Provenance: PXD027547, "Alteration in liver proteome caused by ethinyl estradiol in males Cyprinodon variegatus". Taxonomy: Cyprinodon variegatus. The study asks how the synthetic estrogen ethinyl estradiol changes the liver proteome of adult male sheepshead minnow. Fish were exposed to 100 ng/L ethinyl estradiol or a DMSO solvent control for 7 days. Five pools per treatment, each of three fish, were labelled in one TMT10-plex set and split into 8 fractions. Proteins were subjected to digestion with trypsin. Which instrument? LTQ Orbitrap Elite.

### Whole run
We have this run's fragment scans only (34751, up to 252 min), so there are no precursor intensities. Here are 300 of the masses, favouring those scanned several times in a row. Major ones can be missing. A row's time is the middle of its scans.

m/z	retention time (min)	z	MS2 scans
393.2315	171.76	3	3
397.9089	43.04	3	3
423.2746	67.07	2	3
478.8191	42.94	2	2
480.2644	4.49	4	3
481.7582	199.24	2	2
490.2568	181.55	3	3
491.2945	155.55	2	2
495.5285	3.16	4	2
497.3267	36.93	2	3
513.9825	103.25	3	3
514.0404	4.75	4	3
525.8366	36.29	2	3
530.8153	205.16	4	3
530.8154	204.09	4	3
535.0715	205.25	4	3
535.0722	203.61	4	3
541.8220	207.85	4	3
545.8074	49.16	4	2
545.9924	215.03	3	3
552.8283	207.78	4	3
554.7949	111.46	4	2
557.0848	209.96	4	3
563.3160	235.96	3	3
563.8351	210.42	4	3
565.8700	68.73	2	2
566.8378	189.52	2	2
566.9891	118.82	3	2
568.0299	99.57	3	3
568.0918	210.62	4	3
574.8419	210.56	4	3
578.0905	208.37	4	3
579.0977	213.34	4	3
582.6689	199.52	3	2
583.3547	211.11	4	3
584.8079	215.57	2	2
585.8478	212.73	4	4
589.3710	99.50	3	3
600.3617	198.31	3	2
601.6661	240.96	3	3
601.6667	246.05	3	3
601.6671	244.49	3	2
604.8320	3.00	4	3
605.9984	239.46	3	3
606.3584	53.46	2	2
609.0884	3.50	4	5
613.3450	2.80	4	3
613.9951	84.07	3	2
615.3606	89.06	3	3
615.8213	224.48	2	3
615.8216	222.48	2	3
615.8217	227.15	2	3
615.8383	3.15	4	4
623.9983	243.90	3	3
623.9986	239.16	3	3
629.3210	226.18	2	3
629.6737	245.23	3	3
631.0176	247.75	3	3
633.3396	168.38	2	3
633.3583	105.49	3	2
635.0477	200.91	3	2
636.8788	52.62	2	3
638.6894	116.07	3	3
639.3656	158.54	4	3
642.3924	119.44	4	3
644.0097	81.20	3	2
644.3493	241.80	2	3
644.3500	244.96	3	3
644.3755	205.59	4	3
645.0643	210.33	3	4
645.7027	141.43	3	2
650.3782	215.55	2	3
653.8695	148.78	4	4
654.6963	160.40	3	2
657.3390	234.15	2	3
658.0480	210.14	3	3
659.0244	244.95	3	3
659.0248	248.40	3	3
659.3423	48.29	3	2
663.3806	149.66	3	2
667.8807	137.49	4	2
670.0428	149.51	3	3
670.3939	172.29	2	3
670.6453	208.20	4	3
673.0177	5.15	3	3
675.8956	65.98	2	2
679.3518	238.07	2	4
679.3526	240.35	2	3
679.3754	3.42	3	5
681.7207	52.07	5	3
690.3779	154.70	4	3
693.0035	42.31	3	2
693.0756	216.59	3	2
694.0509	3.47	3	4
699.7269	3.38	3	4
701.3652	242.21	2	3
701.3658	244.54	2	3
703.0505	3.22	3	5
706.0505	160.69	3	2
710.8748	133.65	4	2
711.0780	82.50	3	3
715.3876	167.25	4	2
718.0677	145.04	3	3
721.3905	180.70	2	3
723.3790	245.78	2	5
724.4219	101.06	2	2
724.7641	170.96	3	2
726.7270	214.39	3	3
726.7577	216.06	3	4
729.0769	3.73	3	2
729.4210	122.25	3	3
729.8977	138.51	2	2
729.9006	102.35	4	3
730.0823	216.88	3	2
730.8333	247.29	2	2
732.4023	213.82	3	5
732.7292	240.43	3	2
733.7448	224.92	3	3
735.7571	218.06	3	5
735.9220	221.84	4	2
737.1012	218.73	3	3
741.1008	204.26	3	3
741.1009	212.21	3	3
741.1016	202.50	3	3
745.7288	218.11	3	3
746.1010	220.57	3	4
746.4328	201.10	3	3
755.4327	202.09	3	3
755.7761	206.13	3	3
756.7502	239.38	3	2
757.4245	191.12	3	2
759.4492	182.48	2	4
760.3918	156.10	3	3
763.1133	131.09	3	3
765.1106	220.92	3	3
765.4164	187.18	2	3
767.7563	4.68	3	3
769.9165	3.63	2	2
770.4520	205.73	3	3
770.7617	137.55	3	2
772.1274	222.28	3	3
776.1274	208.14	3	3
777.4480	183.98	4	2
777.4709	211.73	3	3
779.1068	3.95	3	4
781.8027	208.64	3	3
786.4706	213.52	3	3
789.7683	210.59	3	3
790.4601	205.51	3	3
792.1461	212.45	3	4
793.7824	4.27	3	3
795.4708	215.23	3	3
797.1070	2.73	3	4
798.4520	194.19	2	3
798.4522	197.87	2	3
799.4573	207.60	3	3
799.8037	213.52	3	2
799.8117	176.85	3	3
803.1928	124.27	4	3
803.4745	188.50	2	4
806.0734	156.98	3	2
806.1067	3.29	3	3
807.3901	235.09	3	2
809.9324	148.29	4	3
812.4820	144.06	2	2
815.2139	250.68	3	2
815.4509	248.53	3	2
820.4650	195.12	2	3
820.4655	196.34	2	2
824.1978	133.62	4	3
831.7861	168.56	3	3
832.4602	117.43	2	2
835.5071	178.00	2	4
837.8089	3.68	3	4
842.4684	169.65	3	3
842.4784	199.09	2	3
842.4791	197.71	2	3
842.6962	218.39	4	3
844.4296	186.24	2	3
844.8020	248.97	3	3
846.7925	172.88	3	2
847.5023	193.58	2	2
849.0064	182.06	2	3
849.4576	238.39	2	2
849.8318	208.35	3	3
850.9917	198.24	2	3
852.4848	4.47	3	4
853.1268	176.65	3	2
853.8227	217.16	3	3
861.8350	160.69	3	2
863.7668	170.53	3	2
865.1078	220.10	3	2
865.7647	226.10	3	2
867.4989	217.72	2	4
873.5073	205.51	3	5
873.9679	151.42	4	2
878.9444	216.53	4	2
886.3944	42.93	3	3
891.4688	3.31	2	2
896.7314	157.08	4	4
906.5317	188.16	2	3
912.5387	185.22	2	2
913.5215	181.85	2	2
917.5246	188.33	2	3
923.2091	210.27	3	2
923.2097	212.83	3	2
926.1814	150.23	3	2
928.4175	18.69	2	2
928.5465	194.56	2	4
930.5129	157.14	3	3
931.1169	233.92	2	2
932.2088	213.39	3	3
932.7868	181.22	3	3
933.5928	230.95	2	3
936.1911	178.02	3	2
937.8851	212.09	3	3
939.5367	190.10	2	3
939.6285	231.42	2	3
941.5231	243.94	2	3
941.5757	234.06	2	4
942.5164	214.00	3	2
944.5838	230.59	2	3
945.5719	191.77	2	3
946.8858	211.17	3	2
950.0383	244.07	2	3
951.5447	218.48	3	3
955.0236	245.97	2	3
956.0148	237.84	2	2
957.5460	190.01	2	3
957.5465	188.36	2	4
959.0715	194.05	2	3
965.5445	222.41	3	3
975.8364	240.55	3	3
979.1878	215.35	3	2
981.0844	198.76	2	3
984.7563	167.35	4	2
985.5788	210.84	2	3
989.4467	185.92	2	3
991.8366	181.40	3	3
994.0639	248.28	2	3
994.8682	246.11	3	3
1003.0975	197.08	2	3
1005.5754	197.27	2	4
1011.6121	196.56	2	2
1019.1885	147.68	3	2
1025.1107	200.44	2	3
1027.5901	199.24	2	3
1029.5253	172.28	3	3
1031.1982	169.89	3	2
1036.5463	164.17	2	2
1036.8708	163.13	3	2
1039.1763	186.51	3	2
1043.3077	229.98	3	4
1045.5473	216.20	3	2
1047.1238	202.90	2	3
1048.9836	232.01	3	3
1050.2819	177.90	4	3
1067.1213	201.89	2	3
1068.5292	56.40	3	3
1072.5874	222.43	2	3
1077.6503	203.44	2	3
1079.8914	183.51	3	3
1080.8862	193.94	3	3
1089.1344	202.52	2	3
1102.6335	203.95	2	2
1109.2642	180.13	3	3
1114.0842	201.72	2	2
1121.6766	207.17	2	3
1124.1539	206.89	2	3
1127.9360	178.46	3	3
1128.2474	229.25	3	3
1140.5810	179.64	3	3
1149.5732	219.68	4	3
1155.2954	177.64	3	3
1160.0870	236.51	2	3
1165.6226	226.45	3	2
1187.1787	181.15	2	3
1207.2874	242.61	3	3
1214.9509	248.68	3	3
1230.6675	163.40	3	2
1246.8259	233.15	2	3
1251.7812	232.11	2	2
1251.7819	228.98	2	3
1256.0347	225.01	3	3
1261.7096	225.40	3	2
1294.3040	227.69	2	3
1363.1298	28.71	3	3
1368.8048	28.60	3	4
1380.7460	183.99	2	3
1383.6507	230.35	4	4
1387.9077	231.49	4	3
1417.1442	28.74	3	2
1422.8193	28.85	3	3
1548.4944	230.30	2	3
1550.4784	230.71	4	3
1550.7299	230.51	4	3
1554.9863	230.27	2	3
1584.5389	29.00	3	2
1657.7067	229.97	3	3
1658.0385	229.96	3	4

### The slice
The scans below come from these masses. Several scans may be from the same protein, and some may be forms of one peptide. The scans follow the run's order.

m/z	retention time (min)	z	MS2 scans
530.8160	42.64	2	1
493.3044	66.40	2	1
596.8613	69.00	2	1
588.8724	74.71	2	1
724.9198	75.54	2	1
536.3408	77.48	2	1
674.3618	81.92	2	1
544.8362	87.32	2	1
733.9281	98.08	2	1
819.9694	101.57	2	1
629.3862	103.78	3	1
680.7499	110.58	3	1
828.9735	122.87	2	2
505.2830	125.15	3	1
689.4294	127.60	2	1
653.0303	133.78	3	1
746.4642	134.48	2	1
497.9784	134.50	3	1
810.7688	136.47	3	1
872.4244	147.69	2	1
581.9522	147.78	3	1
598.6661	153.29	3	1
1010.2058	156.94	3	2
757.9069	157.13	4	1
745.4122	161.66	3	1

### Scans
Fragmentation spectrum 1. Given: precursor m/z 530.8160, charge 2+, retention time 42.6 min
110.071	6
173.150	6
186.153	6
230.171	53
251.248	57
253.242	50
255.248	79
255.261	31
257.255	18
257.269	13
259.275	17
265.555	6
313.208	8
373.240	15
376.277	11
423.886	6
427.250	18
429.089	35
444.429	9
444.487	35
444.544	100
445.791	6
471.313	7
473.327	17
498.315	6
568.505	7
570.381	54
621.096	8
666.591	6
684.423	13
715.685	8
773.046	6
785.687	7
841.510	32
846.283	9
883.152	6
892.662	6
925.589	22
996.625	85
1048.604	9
Labelled peaks: no ion series assigned
Peptide call: none found

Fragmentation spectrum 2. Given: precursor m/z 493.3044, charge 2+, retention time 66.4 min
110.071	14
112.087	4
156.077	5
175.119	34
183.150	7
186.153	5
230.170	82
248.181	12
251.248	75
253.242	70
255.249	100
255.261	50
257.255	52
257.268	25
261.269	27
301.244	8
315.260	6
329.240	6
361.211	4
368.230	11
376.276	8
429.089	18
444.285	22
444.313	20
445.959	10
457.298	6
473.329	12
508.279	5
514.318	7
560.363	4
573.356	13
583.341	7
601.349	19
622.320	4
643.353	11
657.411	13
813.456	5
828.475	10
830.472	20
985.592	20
Labelled peaks: [(175.12, "y1 +R"), (643.35, "y7"), (457.30, "b3 +(+229.16)-IGG"), (514.32, "b4 +G"), (601.35, "b5 +S"), (368.23, "y3-NH3"), (583.34, "b5-H2O"), (315.26, "a1"), (573.36, "a5"), (112.09, "immonium R-NH3"), (230.17, "tag ion")]
Peptide call: (+229.16)-IGGGSPIR
Match probability: 0.85
Lower-ranked matches: another sequence or form, probability 0.15

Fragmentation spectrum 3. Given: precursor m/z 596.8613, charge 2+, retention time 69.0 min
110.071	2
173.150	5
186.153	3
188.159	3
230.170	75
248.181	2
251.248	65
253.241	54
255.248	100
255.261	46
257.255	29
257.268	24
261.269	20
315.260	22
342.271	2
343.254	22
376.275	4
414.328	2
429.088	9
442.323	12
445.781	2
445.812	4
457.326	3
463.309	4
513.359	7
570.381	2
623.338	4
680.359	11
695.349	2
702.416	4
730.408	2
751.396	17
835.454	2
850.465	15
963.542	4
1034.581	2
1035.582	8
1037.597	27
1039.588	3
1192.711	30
Labelled peaks: [(376.28, "y1 +K(+229.16)"), (463.31, "y2 +S"), (623.34, "y3 +C(+57.02)"), (680.36, "y4 +G"), (751.40, "y5 +A"), (850.47, "y6 +V"), (343.25, "b1 +(+229.16)-I"), (442.32, "b2 +V"), (513.36, "b3 +A"), (570.38, "b4 +G"), (730.41, "b5 +C(+57.02)"), (315.26, "a1"), (414.33, "a2"), (702.42, "a5"), (1192.71, "precursor"), (230.17, "tag ion")]
Peptide call: (+229.16)-IVAGC(+57.02)SK(+229.16)
Match probability: 0.99

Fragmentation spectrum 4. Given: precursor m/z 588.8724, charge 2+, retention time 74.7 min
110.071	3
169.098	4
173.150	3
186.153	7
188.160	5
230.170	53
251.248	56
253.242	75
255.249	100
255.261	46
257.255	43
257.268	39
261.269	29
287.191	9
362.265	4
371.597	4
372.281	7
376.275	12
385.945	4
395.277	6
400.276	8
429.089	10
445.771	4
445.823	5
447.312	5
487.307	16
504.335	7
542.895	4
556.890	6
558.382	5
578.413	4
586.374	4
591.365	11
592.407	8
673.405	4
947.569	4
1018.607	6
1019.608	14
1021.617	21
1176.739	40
Labelled peaks: [(376.28, "y1 +K(+229.16)"), (447.31, "y2 +A"), (504.34, "y3 +G"), (591.37, "y4 +S"), (287.19, "b1 +(+229.16)-G"), (400.28, "b2 +L"), (487.31, "b3 +S"), (586.37, "b4 +V"), (673.41, "b5 +S"), (372.28, "a2"), (558.38, "a4"), (1176.74, "precursor"), (230.17, "tag ion")]
Peptide call: (+229.16)-GLSVSGAK(+229.16)
Match probability: 0.90

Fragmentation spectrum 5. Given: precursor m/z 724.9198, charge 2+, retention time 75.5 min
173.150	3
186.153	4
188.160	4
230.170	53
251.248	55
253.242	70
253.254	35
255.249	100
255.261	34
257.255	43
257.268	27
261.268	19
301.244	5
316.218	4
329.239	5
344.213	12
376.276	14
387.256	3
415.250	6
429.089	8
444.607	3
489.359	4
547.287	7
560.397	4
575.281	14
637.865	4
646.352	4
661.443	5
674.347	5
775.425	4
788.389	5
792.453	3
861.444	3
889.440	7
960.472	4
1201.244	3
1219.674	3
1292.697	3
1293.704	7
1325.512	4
Labelled peaks: [(376.28, "y1 +K(+229.16)"), (489.36, "y2 +L"), (560.40, "y3 +A"), (661.44, "y4 +T"), (344.21, "b1 +(+229.16)-N"), (415.25, "b2 +A"), (575.28, "b3 +C(+57.02)"), (674.35, "b4 +V"), (788.39, "b5 +N"), (889.44, "b6 +T"), (960.47, "b7 +A"), (316.22, "a1"), (387.26, "a2"), (547.29, "a3"), (646.35, "a4"), (861.44, "a6"), (230.17, "tag ion")]
Peptide call: (+229.16)-NAC(+57.02)VNTALK(+229.16)
Match probability: 0.99

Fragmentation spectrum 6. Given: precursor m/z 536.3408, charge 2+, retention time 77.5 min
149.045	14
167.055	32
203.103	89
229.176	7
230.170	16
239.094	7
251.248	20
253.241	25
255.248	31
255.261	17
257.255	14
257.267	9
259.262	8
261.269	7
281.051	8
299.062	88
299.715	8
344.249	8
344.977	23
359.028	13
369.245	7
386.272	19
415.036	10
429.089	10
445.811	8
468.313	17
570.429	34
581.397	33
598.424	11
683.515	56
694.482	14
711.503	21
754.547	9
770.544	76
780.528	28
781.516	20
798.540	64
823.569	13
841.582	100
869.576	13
Labelled peaks: no ion series assigned
Peptide call: none found

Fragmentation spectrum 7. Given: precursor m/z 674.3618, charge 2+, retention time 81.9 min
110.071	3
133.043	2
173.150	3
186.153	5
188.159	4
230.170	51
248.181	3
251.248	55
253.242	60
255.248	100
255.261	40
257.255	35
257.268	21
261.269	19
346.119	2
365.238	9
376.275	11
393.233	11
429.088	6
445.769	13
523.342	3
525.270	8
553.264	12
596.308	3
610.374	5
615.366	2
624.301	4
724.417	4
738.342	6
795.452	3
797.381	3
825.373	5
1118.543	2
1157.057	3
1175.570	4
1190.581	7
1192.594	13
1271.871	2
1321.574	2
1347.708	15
Labelled peaks: [(376.28, "y1 +K(+229.16)"), (523.34, "y2 +F"), (610.37, "y3 +S"), (724.42, "y4 +N"), (795.45, "y5 +A"), (393.23, "b1 +(+229.16)-Y"), (553.26, "b2 +C(+57.02)"), (624.30, "b3 +A"), (738.34, "b4 +N"), (825.37, "b5 +S"), (365.24, "a1"), (525.27, "a2"), (596.31, "a3"), (797.38, "a5"), (1347.71, "precursor"), (133.04, "immonium C(cam)"), (230.17, "tag ion")]
Peptide call: (+229.16)-YC(+57.02)ANSFK(+229.16)
Match probability: 0.99

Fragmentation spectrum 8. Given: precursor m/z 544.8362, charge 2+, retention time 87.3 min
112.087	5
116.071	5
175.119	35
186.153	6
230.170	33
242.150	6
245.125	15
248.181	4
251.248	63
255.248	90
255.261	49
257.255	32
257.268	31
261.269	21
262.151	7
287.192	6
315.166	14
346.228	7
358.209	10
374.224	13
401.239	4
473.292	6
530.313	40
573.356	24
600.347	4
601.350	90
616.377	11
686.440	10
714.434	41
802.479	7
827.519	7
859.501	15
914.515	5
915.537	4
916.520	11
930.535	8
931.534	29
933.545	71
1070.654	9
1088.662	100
Labelled peaks: [(175.12, "y1 +R"), (262.15, "y2 +S"), (616.38, "y6"), (802.48, "y8 +SV"), (287.19, "b1 +(+229.16)-G"), (374.22, "b2 +S"), (473.29, "b3 +V"), (530.31, "b4 +G"), (601.35, "b5 +A"), (714.43, "b6 +I"), (827.52, "b7 +L"), (245.13, "y2-NH3"), (358.21, "y3-NH3"), (346.23, "a2"), (573.36, "a5"), (686.44, "a6"), (1088.66, "precursor"), (242.15, "int(GAI)"), (315.17, "int(SVGA)"), (112.09, "immonium R-NH3"), (230.17, "tag ion")]
Peptide call: (+229.16)-GSVGAILSR
Match probability: 0.99

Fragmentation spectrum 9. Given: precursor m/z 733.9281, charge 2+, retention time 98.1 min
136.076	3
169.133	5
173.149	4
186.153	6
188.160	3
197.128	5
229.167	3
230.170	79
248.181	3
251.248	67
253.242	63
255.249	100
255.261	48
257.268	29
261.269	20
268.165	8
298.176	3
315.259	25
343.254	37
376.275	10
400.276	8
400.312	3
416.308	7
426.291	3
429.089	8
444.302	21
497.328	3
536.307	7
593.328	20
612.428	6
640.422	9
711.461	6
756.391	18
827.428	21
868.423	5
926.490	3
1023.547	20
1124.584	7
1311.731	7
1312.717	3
Labelled peaks: [(376.28, "y1 +K(+229.16)"), (536.31, "y2 +C(+57.02)"), (593.33, "y3 +G"), (756.39, "y4 +Y"), (827.43, "y5 +A"), (926.49, "y6 +V"), (1023.55, "y7 +P"), (343.25, "b1 +(+229.16)-L"), (444.30, "b2 +T"), (640.42, "b4 +PV"), (711.46, "b5 +A"), (426.29, "b2-H2O"), (315.26, "a1"), (416.31, "a2"), (612.43, "a4"), (268.17, "int(PVA)"), (298.18, "int(TPV)"), (136.08, "immonium Y"), (230.17, "tag ion")]
Peptide call: (+229.16)-LTPVAYGC(+57.02)K(+229.16)
Match probability: 0.99

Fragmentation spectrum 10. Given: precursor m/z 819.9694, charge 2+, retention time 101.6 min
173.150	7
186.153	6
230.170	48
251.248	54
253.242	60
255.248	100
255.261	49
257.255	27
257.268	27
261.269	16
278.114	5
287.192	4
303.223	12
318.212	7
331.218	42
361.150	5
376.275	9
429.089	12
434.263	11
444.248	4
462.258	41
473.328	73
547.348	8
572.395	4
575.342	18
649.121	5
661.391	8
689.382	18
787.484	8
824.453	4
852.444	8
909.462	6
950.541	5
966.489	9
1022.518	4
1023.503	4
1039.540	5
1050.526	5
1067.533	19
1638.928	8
Labelled peaks: [(376.28, "y1 +K(+229.16)"), (473.33, "y2 +P"), (572.40, "y3 +V"), (787.48, "y6 +GGT"), (950.54, "y7 +Y"), (331.22, "b1 +(+229.16)-T"), (462.26, "b2 +M"), (575.34, "b3 +I"), (689.38, "b4 +N"), (852.44, "b5 +Y"), (909.46, "b6 +G"), (966.49, "b7 +G"), (1067.53, "b8 +T"), (444.25, "b2-H2O"), (303.22, "a1"), (434.26, "a2"), (547.35, "a3"), (661.39, "a4"), (824.45, "a5"), (1039.54, "a8"), (1638.93, "precursor"), (278.11, "int(YGG)"), (230.17, "tag ion")]
Peptide call: (+229.16)-TMINYGGTVPK(+229.16)
Match probability: 0.99

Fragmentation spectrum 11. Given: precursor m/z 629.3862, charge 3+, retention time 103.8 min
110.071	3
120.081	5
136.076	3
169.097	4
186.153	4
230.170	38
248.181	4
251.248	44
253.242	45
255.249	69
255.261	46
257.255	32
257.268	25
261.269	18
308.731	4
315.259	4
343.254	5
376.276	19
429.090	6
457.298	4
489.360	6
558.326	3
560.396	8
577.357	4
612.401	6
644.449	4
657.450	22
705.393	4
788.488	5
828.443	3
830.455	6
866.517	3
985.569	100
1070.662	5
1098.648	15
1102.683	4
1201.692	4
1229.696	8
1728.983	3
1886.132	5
Labelled peaks: [(376.28, "y1 +K(+229.16)"), (489.36, "y2 +I"), (560.40, "y3 +A"), (657.45, "y4 +P"), (788.49, "y5 +M"), (644.45, "b2 +(+229.16)-GK(+229.16)"), (985.57, "b5 +PED"), (1098.65, "b6 +I"), (1229.70, "b7 +M"), (1070.66, "a6"), (1886.13, "precursor"), (230.17, "tag ion")]
Peptide call: (+229.16)-GK(+229.16)PEDIMPAIK(+229.16)
Match probability: 0.99

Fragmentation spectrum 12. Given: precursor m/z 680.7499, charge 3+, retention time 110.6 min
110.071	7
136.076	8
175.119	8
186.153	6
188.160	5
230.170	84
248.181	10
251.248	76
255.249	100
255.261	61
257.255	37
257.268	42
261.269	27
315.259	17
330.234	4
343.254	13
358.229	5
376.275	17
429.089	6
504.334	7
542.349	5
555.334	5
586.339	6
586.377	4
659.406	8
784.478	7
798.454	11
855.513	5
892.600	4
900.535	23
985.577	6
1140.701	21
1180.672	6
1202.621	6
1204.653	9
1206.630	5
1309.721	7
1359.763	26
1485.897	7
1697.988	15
Labelled peaks: [(376.28, "y1 +K(+229.16)"), (504.33, "y2 +Q"), (900.54, "y6"), (1485.90, "y9 +LK(+229.16)D"), (1697.99, "y11 +PD"), (343.25, "b1 +(+229.16)-L"), (555.33, "b3 +PD"), (1140.70, "b6 +LK(+229.16)D"), (586.38, "y3-NH3"), (315.26, "a1"), (230.17, "tag ion")]
Peptide call: (+229.16)-LPDLK(+229.16)DPEAVQK(+229.16)
Match probability: 0.90

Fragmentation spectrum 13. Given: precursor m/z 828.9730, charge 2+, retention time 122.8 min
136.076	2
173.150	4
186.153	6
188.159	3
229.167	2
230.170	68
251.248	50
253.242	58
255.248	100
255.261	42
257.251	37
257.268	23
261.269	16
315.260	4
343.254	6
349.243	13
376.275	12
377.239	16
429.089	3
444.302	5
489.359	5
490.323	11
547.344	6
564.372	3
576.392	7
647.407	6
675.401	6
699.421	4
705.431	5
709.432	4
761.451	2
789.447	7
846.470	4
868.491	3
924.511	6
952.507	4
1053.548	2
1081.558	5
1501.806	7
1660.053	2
Labelled peaks: [(376.28, "y1 +K(+229.16)"), (489.36, "y2 +L"), (576.39, "y3 +S"), (705.43, "y4 +E"), (868.49, "y5 +Y"), (377.24, "b1 +(+229.16)-F"), (490.32, "b2 +L"), (547.34, "b3 +G"), (675.40, "b4 +Q"), (789.45, "b5 +N"), (952.51, "b6 +Y"), (1081.56, "b7 +E"), (349.24, "a1"), (647.41, "a4"), (761.45, "a5"), (924.51, "a6"), (136.08, "immonium Y"), (230.17, "tag ion")]
Peptide call: (+229.16)-FLGQNYESLK(+229.16)
Match probability: 0.99

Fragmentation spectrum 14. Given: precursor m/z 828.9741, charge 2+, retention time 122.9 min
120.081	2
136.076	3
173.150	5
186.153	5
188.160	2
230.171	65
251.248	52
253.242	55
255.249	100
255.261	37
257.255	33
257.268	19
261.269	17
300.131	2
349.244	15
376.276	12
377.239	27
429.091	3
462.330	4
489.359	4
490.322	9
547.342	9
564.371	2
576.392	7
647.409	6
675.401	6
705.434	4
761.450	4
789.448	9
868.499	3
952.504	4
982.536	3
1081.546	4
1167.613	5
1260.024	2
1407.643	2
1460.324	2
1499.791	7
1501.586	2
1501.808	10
The same precursor as scan 13 and at about the same time. Recurring here: that scan's b5, b6, b7, y1, y2, y3, y4 and y5.
Labelled peaks: [(376.28, "y1 +K(+229.16)"), (489.36, "y2 +L"), (576.39, "y3 +S"), (705.43, "y4 +E"), (868.50, "y5 +Y"), (982.54, "y6 +N"), (1167.61, "y8 +GQ"), (377.24, "b1 +(+229.16)-F"), (490.32, "b2 +L"), (547.34, "b3 +G"), (675.40, "b4 +Q"), (789.45, "b5 +N"), (952.50, "b6 +Y"), (1081.55, "b7 +E"), (349.24, "a1"), (462.33, "a2"), (647.41, "a4"), (761.45, "a5"), (300.13, "int(GQN)"), (120.08, "immonium F"), (136.08, "immonium Y"), (230.17, "tag ion")]
Peptide call: (+229.16)-FLGQNYESLK(+229.16)
Match probability: 0.99

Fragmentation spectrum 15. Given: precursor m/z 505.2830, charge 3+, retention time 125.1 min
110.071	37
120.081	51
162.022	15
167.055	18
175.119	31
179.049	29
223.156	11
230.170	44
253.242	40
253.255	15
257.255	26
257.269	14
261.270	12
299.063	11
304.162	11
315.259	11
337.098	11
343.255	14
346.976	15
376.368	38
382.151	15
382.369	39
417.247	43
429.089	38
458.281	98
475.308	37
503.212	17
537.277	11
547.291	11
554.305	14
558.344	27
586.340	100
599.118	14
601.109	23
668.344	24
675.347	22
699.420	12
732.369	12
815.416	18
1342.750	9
Labelled peaks: [(175.12, "y1 +R"), (304.16, "y2 +E"), (417.25, "y3 +L"), (554.31, "y4 +H"), (668.34, "y5 +N"), (815.42, "y6 +F"), (343.26, "b1 +(+229.16)-I"), (458.28, "b2 +D"), (586.34, "b3 +Q"), (699.42, "b4 +I"), (537.28, "y4-NH3"), (315.26, "a1"), (558.34, "a3"), (110.07, "immonium H"), (120.08, "immonium F"), (230.17, "tag ion")]
Peptide call: (+229.16)-IDQIFNHLER
Match probability: 0.99

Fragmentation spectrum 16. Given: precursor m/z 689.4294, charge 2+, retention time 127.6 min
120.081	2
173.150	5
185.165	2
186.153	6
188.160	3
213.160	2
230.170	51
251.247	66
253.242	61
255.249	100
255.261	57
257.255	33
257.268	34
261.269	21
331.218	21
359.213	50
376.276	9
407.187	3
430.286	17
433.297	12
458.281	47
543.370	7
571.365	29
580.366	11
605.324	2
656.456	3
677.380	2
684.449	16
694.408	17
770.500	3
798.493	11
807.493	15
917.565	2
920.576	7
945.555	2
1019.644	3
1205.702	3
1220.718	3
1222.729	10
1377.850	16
Labelled peaks: [(376.28, "y1 +K(+229.16)"), (433.30, "y2 +G"), (580.37, "y3 +F"), (694.41, "y4 +N"), (807.49, "y5 +L"), (920.58, "y6 +I"), (1019.64, "y7 +V"), (359.21, "b1 +(+229.16)-E"), (458.28, "b2 +V"), (571.37, "b3 +I"), (684.45, "b4 +L"), (798.49, "b5 +N"), (945.56, "b6 +F"), (677.38, "y4-NH3"), (331.22, "a1"), (430.29, "a2"), (543.37, "a3"), (656.46, "a4"), (770.50, "a5"), (917.57, "a6"), (1377.85, "precursor"), (120.08, "immonium F"), (230.17, "tag ion")]
Peptide call: (+229.16)-EVILNFGK(+229.16)
Match probability: 0.99

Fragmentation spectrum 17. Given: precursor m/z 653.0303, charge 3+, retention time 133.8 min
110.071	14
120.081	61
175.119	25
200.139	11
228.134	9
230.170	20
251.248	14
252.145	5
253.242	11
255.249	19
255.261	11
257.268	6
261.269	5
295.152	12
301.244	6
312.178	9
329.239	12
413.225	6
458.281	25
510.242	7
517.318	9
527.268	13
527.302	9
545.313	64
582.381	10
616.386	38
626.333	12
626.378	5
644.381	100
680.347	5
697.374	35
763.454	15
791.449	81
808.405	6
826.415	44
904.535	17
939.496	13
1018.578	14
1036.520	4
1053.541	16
Labelled peaks: [(175.12, "y1 +R"), (312.18, "y2 +H"), (413.23, "y3 +T"), (527.27, "y4 +N"), (626.33, "y5 +V"), (697.37, "y6 +A"), (826.42, "y7 +E"), (939.50, "y8 +I"), (1053.54, "y9 +N"), (329.24, "b1 +(+229.16)-V"), (458.28, "b2 +E"), (545.31, "b3 +S"), (644.38, "b4 +V"), (791.45, "b5 +F"), (904.54, "b6 +L"), (1018.58, "b7 +N"), (295.15, "y2-NH3"), (510.24, "y4-NH3"), (680.35, "y6-NH3"), (808.41, "y7-H2O"), (1036.52, "y9-NH3"), (527.30, "b3-H2O"), (301.24, "a1"), (517.32, "a3"), (616.39, "a4"), (763.45, "a5"), (200.14, "int(LN-CO)"), (228.13, "int(LN)"), (110.07, "immonium H"), (120.08, "immonium F"), (230.17, "tag ion")]
Peptide call: (+229.16)-VESVFLNIEAVNTHR
Match probability: 0.99

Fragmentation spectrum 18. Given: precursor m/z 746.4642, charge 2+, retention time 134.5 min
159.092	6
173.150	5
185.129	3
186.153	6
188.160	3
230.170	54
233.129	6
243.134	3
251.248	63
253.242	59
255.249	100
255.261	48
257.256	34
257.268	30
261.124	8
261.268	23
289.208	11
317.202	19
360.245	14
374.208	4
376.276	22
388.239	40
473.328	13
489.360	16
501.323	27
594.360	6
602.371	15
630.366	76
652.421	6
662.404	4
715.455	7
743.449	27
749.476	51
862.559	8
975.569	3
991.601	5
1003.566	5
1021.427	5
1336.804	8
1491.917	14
Labelled peaks: [(376.28, "y1 +K(+229.16)"), (489.36, "y2 +L"), (652.42, "y3 +Y"), (749.48, "y4 +P"), (862.56, "y5 +L"), (991.60, "y6 +E"), (317.20, "b1 +(+229.16)-S"), (388.24, "b2 +A"), (501.32, "b3 +I"), (630.37, "b4 +E"), (743.45, "b5 +L"), (1003.57, "b7 +PY"), (289.21, "a1"), (360.25, "a2"), (473.33, "a3"), (602.37, "a4"), (715.46, "a5"), (975.57, "a7"), (1491.92, "precursor"), (374.21, "int(LPY)"), (230.17, "tag ion")]
Peptide call: (+229.16)-SAIELPYLK(+229.16)
Match probability: 0.99

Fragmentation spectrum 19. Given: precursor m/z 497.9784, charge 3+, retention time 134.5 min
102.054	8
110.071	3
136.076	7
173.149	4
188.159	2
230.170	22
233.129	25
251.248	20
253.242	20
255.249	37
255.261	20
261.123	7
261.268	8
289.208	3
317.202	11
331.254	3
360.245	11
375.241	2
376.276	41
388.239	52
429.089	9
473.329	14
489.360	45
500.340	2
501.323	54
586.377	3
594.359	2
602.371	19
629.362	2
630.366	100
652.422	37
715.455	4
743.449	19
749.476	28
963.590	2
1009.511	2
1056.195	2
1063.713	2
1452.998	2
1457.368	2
Same neutral mass as scan 18, at another charge and at about the same time. The peaks in common include scan 18's b2, b3, b4, b5, y1, y2, y3 and y4.
Labelled peaks: [(376.28, "y1 +K(+229.16)"), (489.36, "y2 +L"), (652.42, "y3 +Y"), (749.48, "y4 +P"), (375.24, "y4(2+)"), (317.20, "b1 +(+229.16)-S"), (388.24, "b2 +A"), (501.32, "b3 +I"), (630.37, "b4 +E"), (743.45, "b5 +L"), (289.21, "a1"), (360.25, "a2"), (473.33, "a3"), (602.37, "a4"), (715.46, "a5"), (233.13, "int(PY-CO)"), (261.12, "int(PY)"), (102.05, "immonium E"), (136.08, "immonium Y"), (230.17, "tag ion")]
Peptide call: (+229.16)-SAIELPYLK(+229.16)
Match probability: 0.99

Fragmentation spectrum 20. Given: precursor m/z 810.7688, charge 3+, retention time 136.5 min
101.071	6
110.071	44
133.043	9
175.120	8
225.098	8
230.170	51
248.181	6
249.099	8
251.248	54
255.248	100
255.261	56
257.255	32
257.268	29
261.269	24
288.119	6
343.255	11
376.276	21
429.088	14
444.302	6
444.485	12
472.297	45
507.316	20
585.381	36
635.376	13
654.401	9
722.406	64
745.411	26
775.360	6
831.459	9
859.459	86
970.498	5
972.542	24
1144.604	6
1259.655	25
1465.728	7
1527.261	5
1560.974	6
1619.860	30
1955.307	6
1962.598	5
Labelled peaks: [(376.28, "y1 +K(+229.16)"), (507.32, "y2 +M"), (635.38, "y3 +Q"), (722.41, "y4 +S"), (343.26, "b1 +(+229.16)-L"), (472.30, "b2 +E"), (585.38, "b3 +I"), (745.41, "b4 +C(+57.02)"), (859.46, "b5 +N"), (972.54, "b6 +L"), (1259.66, "b9 +TAD"), (970.50, "y6-NH3"), (444.30, "a2"), (831.46, "a5"), (225.10, "int(HS)"), (288.12, "int(TAD)"), (101.07, "immonium Q"), (110.07, "immonium H"), (133.04, "immonium C(cam)"), (230.17, "tag ion")]
Peptide call: (+229.16)-LEIC(+57.02)NLTADALQHSQMK(+229.16)
Match probability: 0.99

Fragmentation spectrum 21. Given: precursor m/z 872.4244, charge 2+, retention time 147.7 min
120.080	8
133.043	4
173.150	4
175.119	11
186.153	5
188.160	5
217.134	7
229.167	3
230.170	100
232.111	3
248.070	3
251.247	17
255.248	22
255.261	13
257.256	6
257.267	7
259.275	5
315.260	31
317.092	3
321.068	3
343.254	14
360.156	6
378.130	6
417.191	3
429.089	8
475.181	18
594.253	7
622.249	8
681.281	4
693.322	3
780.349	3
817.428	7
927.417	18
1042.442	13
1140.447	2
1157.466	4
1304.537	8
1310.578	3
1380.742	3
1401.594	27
Labelled peaks: [(175.12, "y1 +R"), (594.25, "y4 +C(+57.02)C(+57.02)V"), (681.28, "y5 +S"), (780.35, "y6 +V"), (927.42, "y7 +F"), (1042.44, "y8 +D"), (1157.47, "y9 +D"), (1304.54, "y10 +F"), (1401.59, "y11 +P"), (343.25, "b1 +(+229.16)-I"), (817.43, "b5"), (417.19, "y3-NH3"), (1140.45, "y9-NH3"), (315.26, "a1"), (360.16, "int(PFD)"), (378.13, "int(FDD)"), (475.18, "int(PFDD)"), (622.25, "int(PFDDF)"), (120.08, "immonium F"), (133.04, "immonium C(cam)"), (230.17, "tag ion")]
Peptide call: (+229.16)-IPFDDFVSC(+57.02)C(+57.02)VR
Match probability: 0.99

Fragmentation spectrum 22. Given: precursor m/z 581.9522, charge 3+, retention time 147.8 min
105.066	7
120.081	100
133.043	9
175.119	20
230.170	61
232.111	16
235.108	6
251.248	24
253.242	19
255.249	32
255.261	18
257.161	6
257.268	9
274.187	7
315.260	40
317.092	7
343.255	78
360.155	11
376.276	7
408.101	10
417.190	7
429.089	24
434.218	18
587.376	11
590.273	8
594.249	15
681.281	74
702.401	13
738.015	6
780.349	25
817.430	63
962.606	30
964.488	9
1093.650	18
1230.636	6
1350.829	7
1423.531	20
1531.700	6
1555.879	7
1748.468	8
Same neutral mass as scan 21, at another charge and at about the same time. The peaks in common include scan 21's b1, b5, y1, y4, y5 and y6.
Labelled peaks: [(175.12, "y1 +R"), (274.19, "y2 +V"), (434.22, "y3 +C(+57.02)"), (594.25, "y4 +C(+57.02)"), (681.28, "y5 +S"), (780.35, "y6 +V"), (343.26, "b1 +(+229.16)-I"), (587.38, "b3 +PF"), (702.40, "b4 +D"), (817.43, "b5 +D"), (257.16, "y2-NH3"), (417.19, "y3-NH3"), (315.26, "a1"), (360.16, "int(PFD)"), (408.10, "int(SC(+57.02)C(+57.02))"), (120.08, "immonium F"), (133.04, "immonium C(cam)"), (230.17, "tag ion")]
Peptide call: (+229.16)-IPFDDFVSC(+57.02)C(+57.02)VR
Match probability: 0.99

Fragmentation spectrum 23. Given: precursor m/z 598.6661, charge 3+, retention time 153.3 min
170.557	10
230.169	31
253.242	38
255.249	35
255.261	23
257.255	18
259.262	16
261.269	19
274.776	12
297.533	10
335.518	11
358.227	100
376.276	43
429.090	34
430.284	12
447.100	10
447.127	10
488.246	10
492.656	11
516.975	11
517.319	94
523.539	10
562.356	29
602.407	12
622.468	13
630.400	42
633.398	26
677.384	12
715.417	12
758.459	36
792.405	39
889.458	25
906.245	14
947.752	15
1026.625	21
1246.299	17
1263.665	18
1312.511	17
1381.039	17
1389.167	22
Labelled peaks: [(376.28, "y1 +K(+229.16)"), (562.36, "y2 +W"), (677.38, "y3 +D"), (792.41, "y4 +D"), (889.46, "y5 +P"), (430.28, "b2 +(+229.16)-SI"), (517.32, "b3 +S"), (630.40, "b4 +L"), (758.46, "b5 +Q"), (602.41, "a4"), (230.17, "tag ion")]
Peptide call: (+229.16)-SISLQFPDDWK(+229.16)
Match probability: 0.99

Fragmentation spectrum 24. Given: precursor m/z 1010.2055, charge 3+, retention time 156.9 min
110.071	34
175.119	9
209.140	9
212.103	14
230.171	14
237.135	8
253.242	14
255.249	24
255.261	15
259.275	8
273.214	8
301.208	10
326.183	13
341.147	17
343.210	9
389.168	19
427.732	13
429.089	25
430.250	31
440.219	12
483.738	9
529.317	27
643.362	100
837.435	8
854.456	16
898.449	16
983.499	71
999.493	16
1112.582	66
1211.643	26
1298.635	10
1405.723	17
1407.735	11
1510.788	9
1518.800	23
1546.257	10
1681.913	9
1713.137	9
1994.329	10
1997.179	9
Labelled peaks: [(175.12, "y1 +R"), (343.21, "y3 +PA"), (898.45, "y9"), (999.49, "y10 +T"), (1112.58, "y11 +L"), (1211.64, "y12 +V"), (1405.72, "y14 +GH"), (1518.80, "y15 +I"), (301.21, "b1 +(+229.16)-A"), (430.25, "b2 +E"), (529.32, "b3 +V"), (643.36, "b4 +N"), (854.46, "b6 +PN"), (983.50, "b7 +E"), (1298.64, "b10 +VSE"), (1510.79, "b12 +VI"), (326.18, "y3-NH3"), (440.22, "y4-NH3"), (837.44, "b6-NH3"), (273.21, "a1"), (209.14, "int(HV-CO)"), (212.10, "int(NP)"), (237.14, "int(HV)"), (341.15, "int(PNE)"), (110.07, "immonium H"), (230.17, "tag ion")]
Peptide call: (+229.16)-AEVNPNEVSEVIIGHVLTAGQGQNPAR
Match probability: 0.75
Lower-ranked matches: another sequence or form, probability 0.25

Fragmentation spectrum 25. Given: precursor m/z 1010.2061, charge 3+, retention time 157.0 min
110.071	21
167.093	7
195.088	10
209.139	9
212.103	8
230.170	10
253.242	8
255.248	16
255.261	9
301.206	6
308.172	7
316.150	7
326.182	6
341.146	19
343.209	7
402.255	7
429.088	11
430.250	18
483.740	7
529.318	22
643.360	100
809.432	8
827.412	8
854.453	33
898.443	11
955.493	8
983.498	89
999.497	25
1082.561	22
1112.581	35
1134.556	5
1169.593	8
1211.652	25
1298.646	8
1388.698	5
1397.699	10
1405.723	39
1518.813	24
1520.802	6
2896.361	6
Labelled peaks: [(343.21, "y3 +PAR"), (827.41, "y8"), (898.44, "y9 +A"), (999.50, "y10 +T"), (1112.58, "y11 +L"), (1211.65, "y12 +V"), (1405.72, "y14 +GH"), (1518.81, "y15 +I"), (301.21, "b1 +(+229.16)-A"), (430.25, "b2 +E"), (529.32, "b3 +V"), (643.36, "b4 +N"), (854.45, "b6 +PN"), (983.50, "b7 +E"), (1082.56, "b8 +V"), (1169.59, "b9 +S"), (1298.65, "b10 +E"), (1397.70, "b11 +V"), (326.18, "y3-NH3"), (1388.70, "y14-NH3"), (402.26, "a2"), (167.09, "int(GH-CO)"), (195.09, "int(GH)"), (212.10, "int(NP)"), (308.17, "int(IGH)"), (316.15, "int(EVS)"), (341.15, "int(PNE)"), (110.07, "immonium H"), (230.17, "tag ion")]
Peptide call: (+229.16)-AEVNPNEVSEVIIGHVLTAGQGQNPAR
Match probability: 0.75
Lower-ranked matches: another sequence or form, probability 0.25

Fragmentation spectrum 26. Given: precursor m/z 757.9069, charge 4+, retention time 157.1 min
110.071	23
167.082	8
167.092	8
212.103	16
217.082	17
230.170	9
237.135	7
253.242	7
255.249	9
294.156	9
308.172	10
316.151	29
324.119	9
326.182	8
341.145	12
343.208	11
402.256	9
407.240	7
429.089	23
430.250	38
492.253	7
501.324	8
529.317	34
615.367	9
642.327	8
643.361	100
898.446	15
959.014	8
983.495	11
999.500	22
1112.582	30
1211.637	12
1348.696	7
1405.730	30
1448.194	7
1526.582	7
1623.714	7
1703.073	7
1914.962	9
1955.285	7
Labelled peaks: [(343.21, "y3 +PAR"), (642.33, "y6 +GQN"), (898.45, "y9 +AGQ"), (999.50, "y10 +T"), (1112.58, "y11 +L"), (1211.64, "y12 +V"), (1348.70, "y13 +H"), (1405.73, "y14 +G"), (430.25, "b2 +(+229.16)-AE"), (529.32, "b3 +V"), (643.36, "b4 +N"), (983.50, "b7 +PNE"), (959.01, "b16(2+)"), (326.18, "y3-NH3"), (402.26, "a2"), (501.32, "a3"), (615.37, "a4"), (212.10, "int(NP)"), (217.08, "int(SE)"), (237.14, "int(HV)"), (294.16, "int(GHV)"), (308.17, "int(IGH)"), (316.15, "int(EVS)"), (341.15, "int(PNE)"), (407.24, "int(IGHV)"), (110.07, "immonium H"), (230.17, "tag ion")]
Peptide call: (+229.16)-AEVNPNEVSEVIIGHVLTAGQGQNPAR
Match probability: 0.40
Lower-ranked matches: another sequence or form, probability 0.60

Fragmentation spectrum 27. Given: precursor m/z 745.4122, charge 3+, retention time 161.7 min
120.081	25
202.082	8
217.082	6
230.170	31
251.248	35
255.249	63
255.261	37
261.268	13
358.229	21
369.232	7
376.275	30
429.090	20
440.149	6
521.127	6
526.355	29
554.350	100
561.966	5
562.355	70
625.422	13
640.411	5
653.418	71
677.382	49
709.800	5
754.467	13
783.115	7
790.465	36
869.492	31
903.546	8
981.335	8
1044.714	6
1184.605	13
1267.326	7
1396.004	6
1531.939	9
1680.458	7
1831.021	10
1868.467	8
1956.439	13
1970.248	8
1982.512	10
Labelled peaks: [(376.28, "y1 +K(+229.16)"), (562.36, "y2 +W"), (677.38, "y3 +D"), (790.47, "y4 +L"), (903.55, "y5 +I"), (358.23, "b2 +(+229.16)-AG"), (554.35, "b4 +PV"), (653.42, "b5 +V"), (754.47, "b6 +T"), (869.49, "b7 +D"), (1184.61, "b10 +NSN"), (526.36, "a4"), (625.42, "a5"), (202.08, "int(NS)"), (217.08, "int(TD)"), (120.08, "immonium F"), (230.17, "tag ion")]
Peptide call: (+229.16)-AGPVVTDNSNFILDWK(+229.16)
Match probability: 0.99

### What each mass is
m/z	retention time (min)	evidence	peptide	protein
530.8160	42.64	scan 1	unknown	-
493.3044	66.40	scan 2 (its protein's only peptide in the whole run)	(+229.16)-IGGGSPIR	Ferrochelatase (A0A3Q2D524) (rests on one peptide)
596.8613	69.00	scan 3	(+229.16)-IVAGC(+57.02)SK(+229.16)	Ribose-5-phosphate isomerase (A0A3Q2G9Y1)
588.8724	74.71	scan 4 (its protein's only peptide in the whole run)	(+229.16)-GLSVSGAK(+229.16)	PRA1 family protein (A0A3Q2DI88) (rests on one peptide)
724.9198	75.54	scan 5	(+229.16)-NAC(+57.02)VNTALK(+229.16)	6-phosphofructo-2-kinase/fructose-2,6-bisphosphatase-like (A0A3Q2DUV8)
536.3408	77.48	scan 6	unknown	-
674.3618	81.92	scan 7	(+229.16)-YC(+57.02)ANSFK(+229.16)	ATP-binding cassette sub-family E member 1 (A0A3Q2D450)
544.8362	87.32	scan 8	(+229.16)-GSVGAILSR	ATP-binding cassette sub-family E member 1 (A0A3Q2D450)
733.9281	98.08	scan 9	(+229.16)-LTPVAYGC(+57.02)K(+229.16)	6-phosphofructo-2-kinase/fructose-2,6-bisphosphatase-like (A0A3Q2DUV8)
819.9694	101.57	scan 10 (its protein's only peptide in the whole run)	(+229.16)-TMINYGGTVPK(+229.16)	SEC14-like lipid binding 7 (A0A3Q2DXC8) (rests on one peptide)
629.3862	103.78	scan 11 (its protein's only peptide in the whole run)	(+229.16)-GK(+229.16)PEDIMPAIK(+229.16)	Ubiquitin family domain containing 1 (A0A3Q2EB07) (rests on one peptide)
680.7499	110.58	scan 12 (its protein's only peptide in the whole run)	(+229.16)-LPDLK(+229.16)DPEAVQK(+229.16)	Translocase of outer mitochondrial membrane 20b (A0A3Q2DPD4) (rests on one peptide)
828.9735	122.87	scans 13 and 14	(+229.16)-FLGQNYESLK(+229.16)	Calpain-1 catalytic subunit (A0A3Q2DRA6)
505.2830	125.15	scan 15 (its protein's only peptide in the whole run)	(+229.16)-IDQIFNHLER	Golgi SNAP receptor complex member 2 (A0A3Q2CZ49) (rests on one peptide)
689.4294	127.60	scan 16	(+229.16)-EVILNFGK(+229.16)	6-phosphofructo-2-kinase/fructose-2,6-bisphosphatase-like (A0A3Q2DUV8)
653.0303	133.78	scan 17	(+229.16)-VESVFLNIEAVNTHR	6-phosphofructo-2-kinase/fructose-2,6-bisphosphatase-like (A0A3Q2DUV8)
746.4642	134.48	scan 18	(+229.16)-SAIELPYLK(+229.16)	6-phosphofructo-2-kinase/fructose-2,6-bisphosphatase-like (A0A3Q2DUV8)
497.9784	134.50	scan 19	(+229.16)-SAIELPYLK(+229.16)	6-phosphofructo-2-kinase/fructose-2,6-bisphosphatase-like (A0A3Q2DUV8)
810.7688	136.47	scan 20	(+229.16)-LEIC(+57.02)NLTADALQHSQMK(+229.16)	Calpain-1 catalytic subunit (A0A3Q2DRA6)
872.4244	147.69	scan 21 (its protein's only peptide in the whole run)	(+229.16)-IPFDDFVSC(+57.02)C(+57.02)VR	Sorcin (A0A3Q2E6R1) (rests on one peptide)
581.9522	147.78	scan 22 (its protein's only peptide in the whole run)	(+229.16)-IPFDDFVSC(+57.02)C(+57.02)VR	Sorcin (A0A3Q2E6R1) (rests on one peptide)
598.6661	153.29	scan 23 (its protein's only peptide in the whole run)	(+229.16)-SISLQFPDDWK(+229.16)	AMP deaminase (A0A3Q2EIC3) (rests on one peptide)
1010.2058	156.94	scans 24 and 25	(+229.16)-AEVNPNEVSEVIIGHVLTAGQGQNPAR (uncertain)	-
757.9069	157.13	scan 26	(+229.16)-AEVNPNEVSEVIIGHVLTAGQGQNPAR (only a guess)	-
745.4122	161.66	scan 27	(+229.16)-AGPVVTDNSNFILDWK(+229.16)	Ribose-5-phosphate isomerase (A0A3Q2G9Y1)

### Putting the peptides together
- Scans 3 and 27: 2 peptides of Ribose-5-phosphate isomerase (A0A3Q2G9Y1). These scans cover residues 148-154 and 210-225 of its 275 residues.
- Scans 5, 9, 16, 17, 18 and 19: 5 peptides of 6-phosphofructo-2-kinase/fructose-2,6-bisphosphatase-like (A0A3Q2DUV8). These scans cover residues 105-113, 140-147, 407-415 and 424-447 of its 470 residues.
- Scans 7 and 8: 2 peptides of ATP-binding cassette sub-family E member 1 (A0A3Q2D450). These scans cover residues 87-93 and 182-190 of its 599 residues.
- Scans 13, 14 and 20: 2 peptides of Calpain-1 catalytic subunit (A0A3Q2DRA6). These scans cover residues 34-43 and 345-361 of its 706 residues.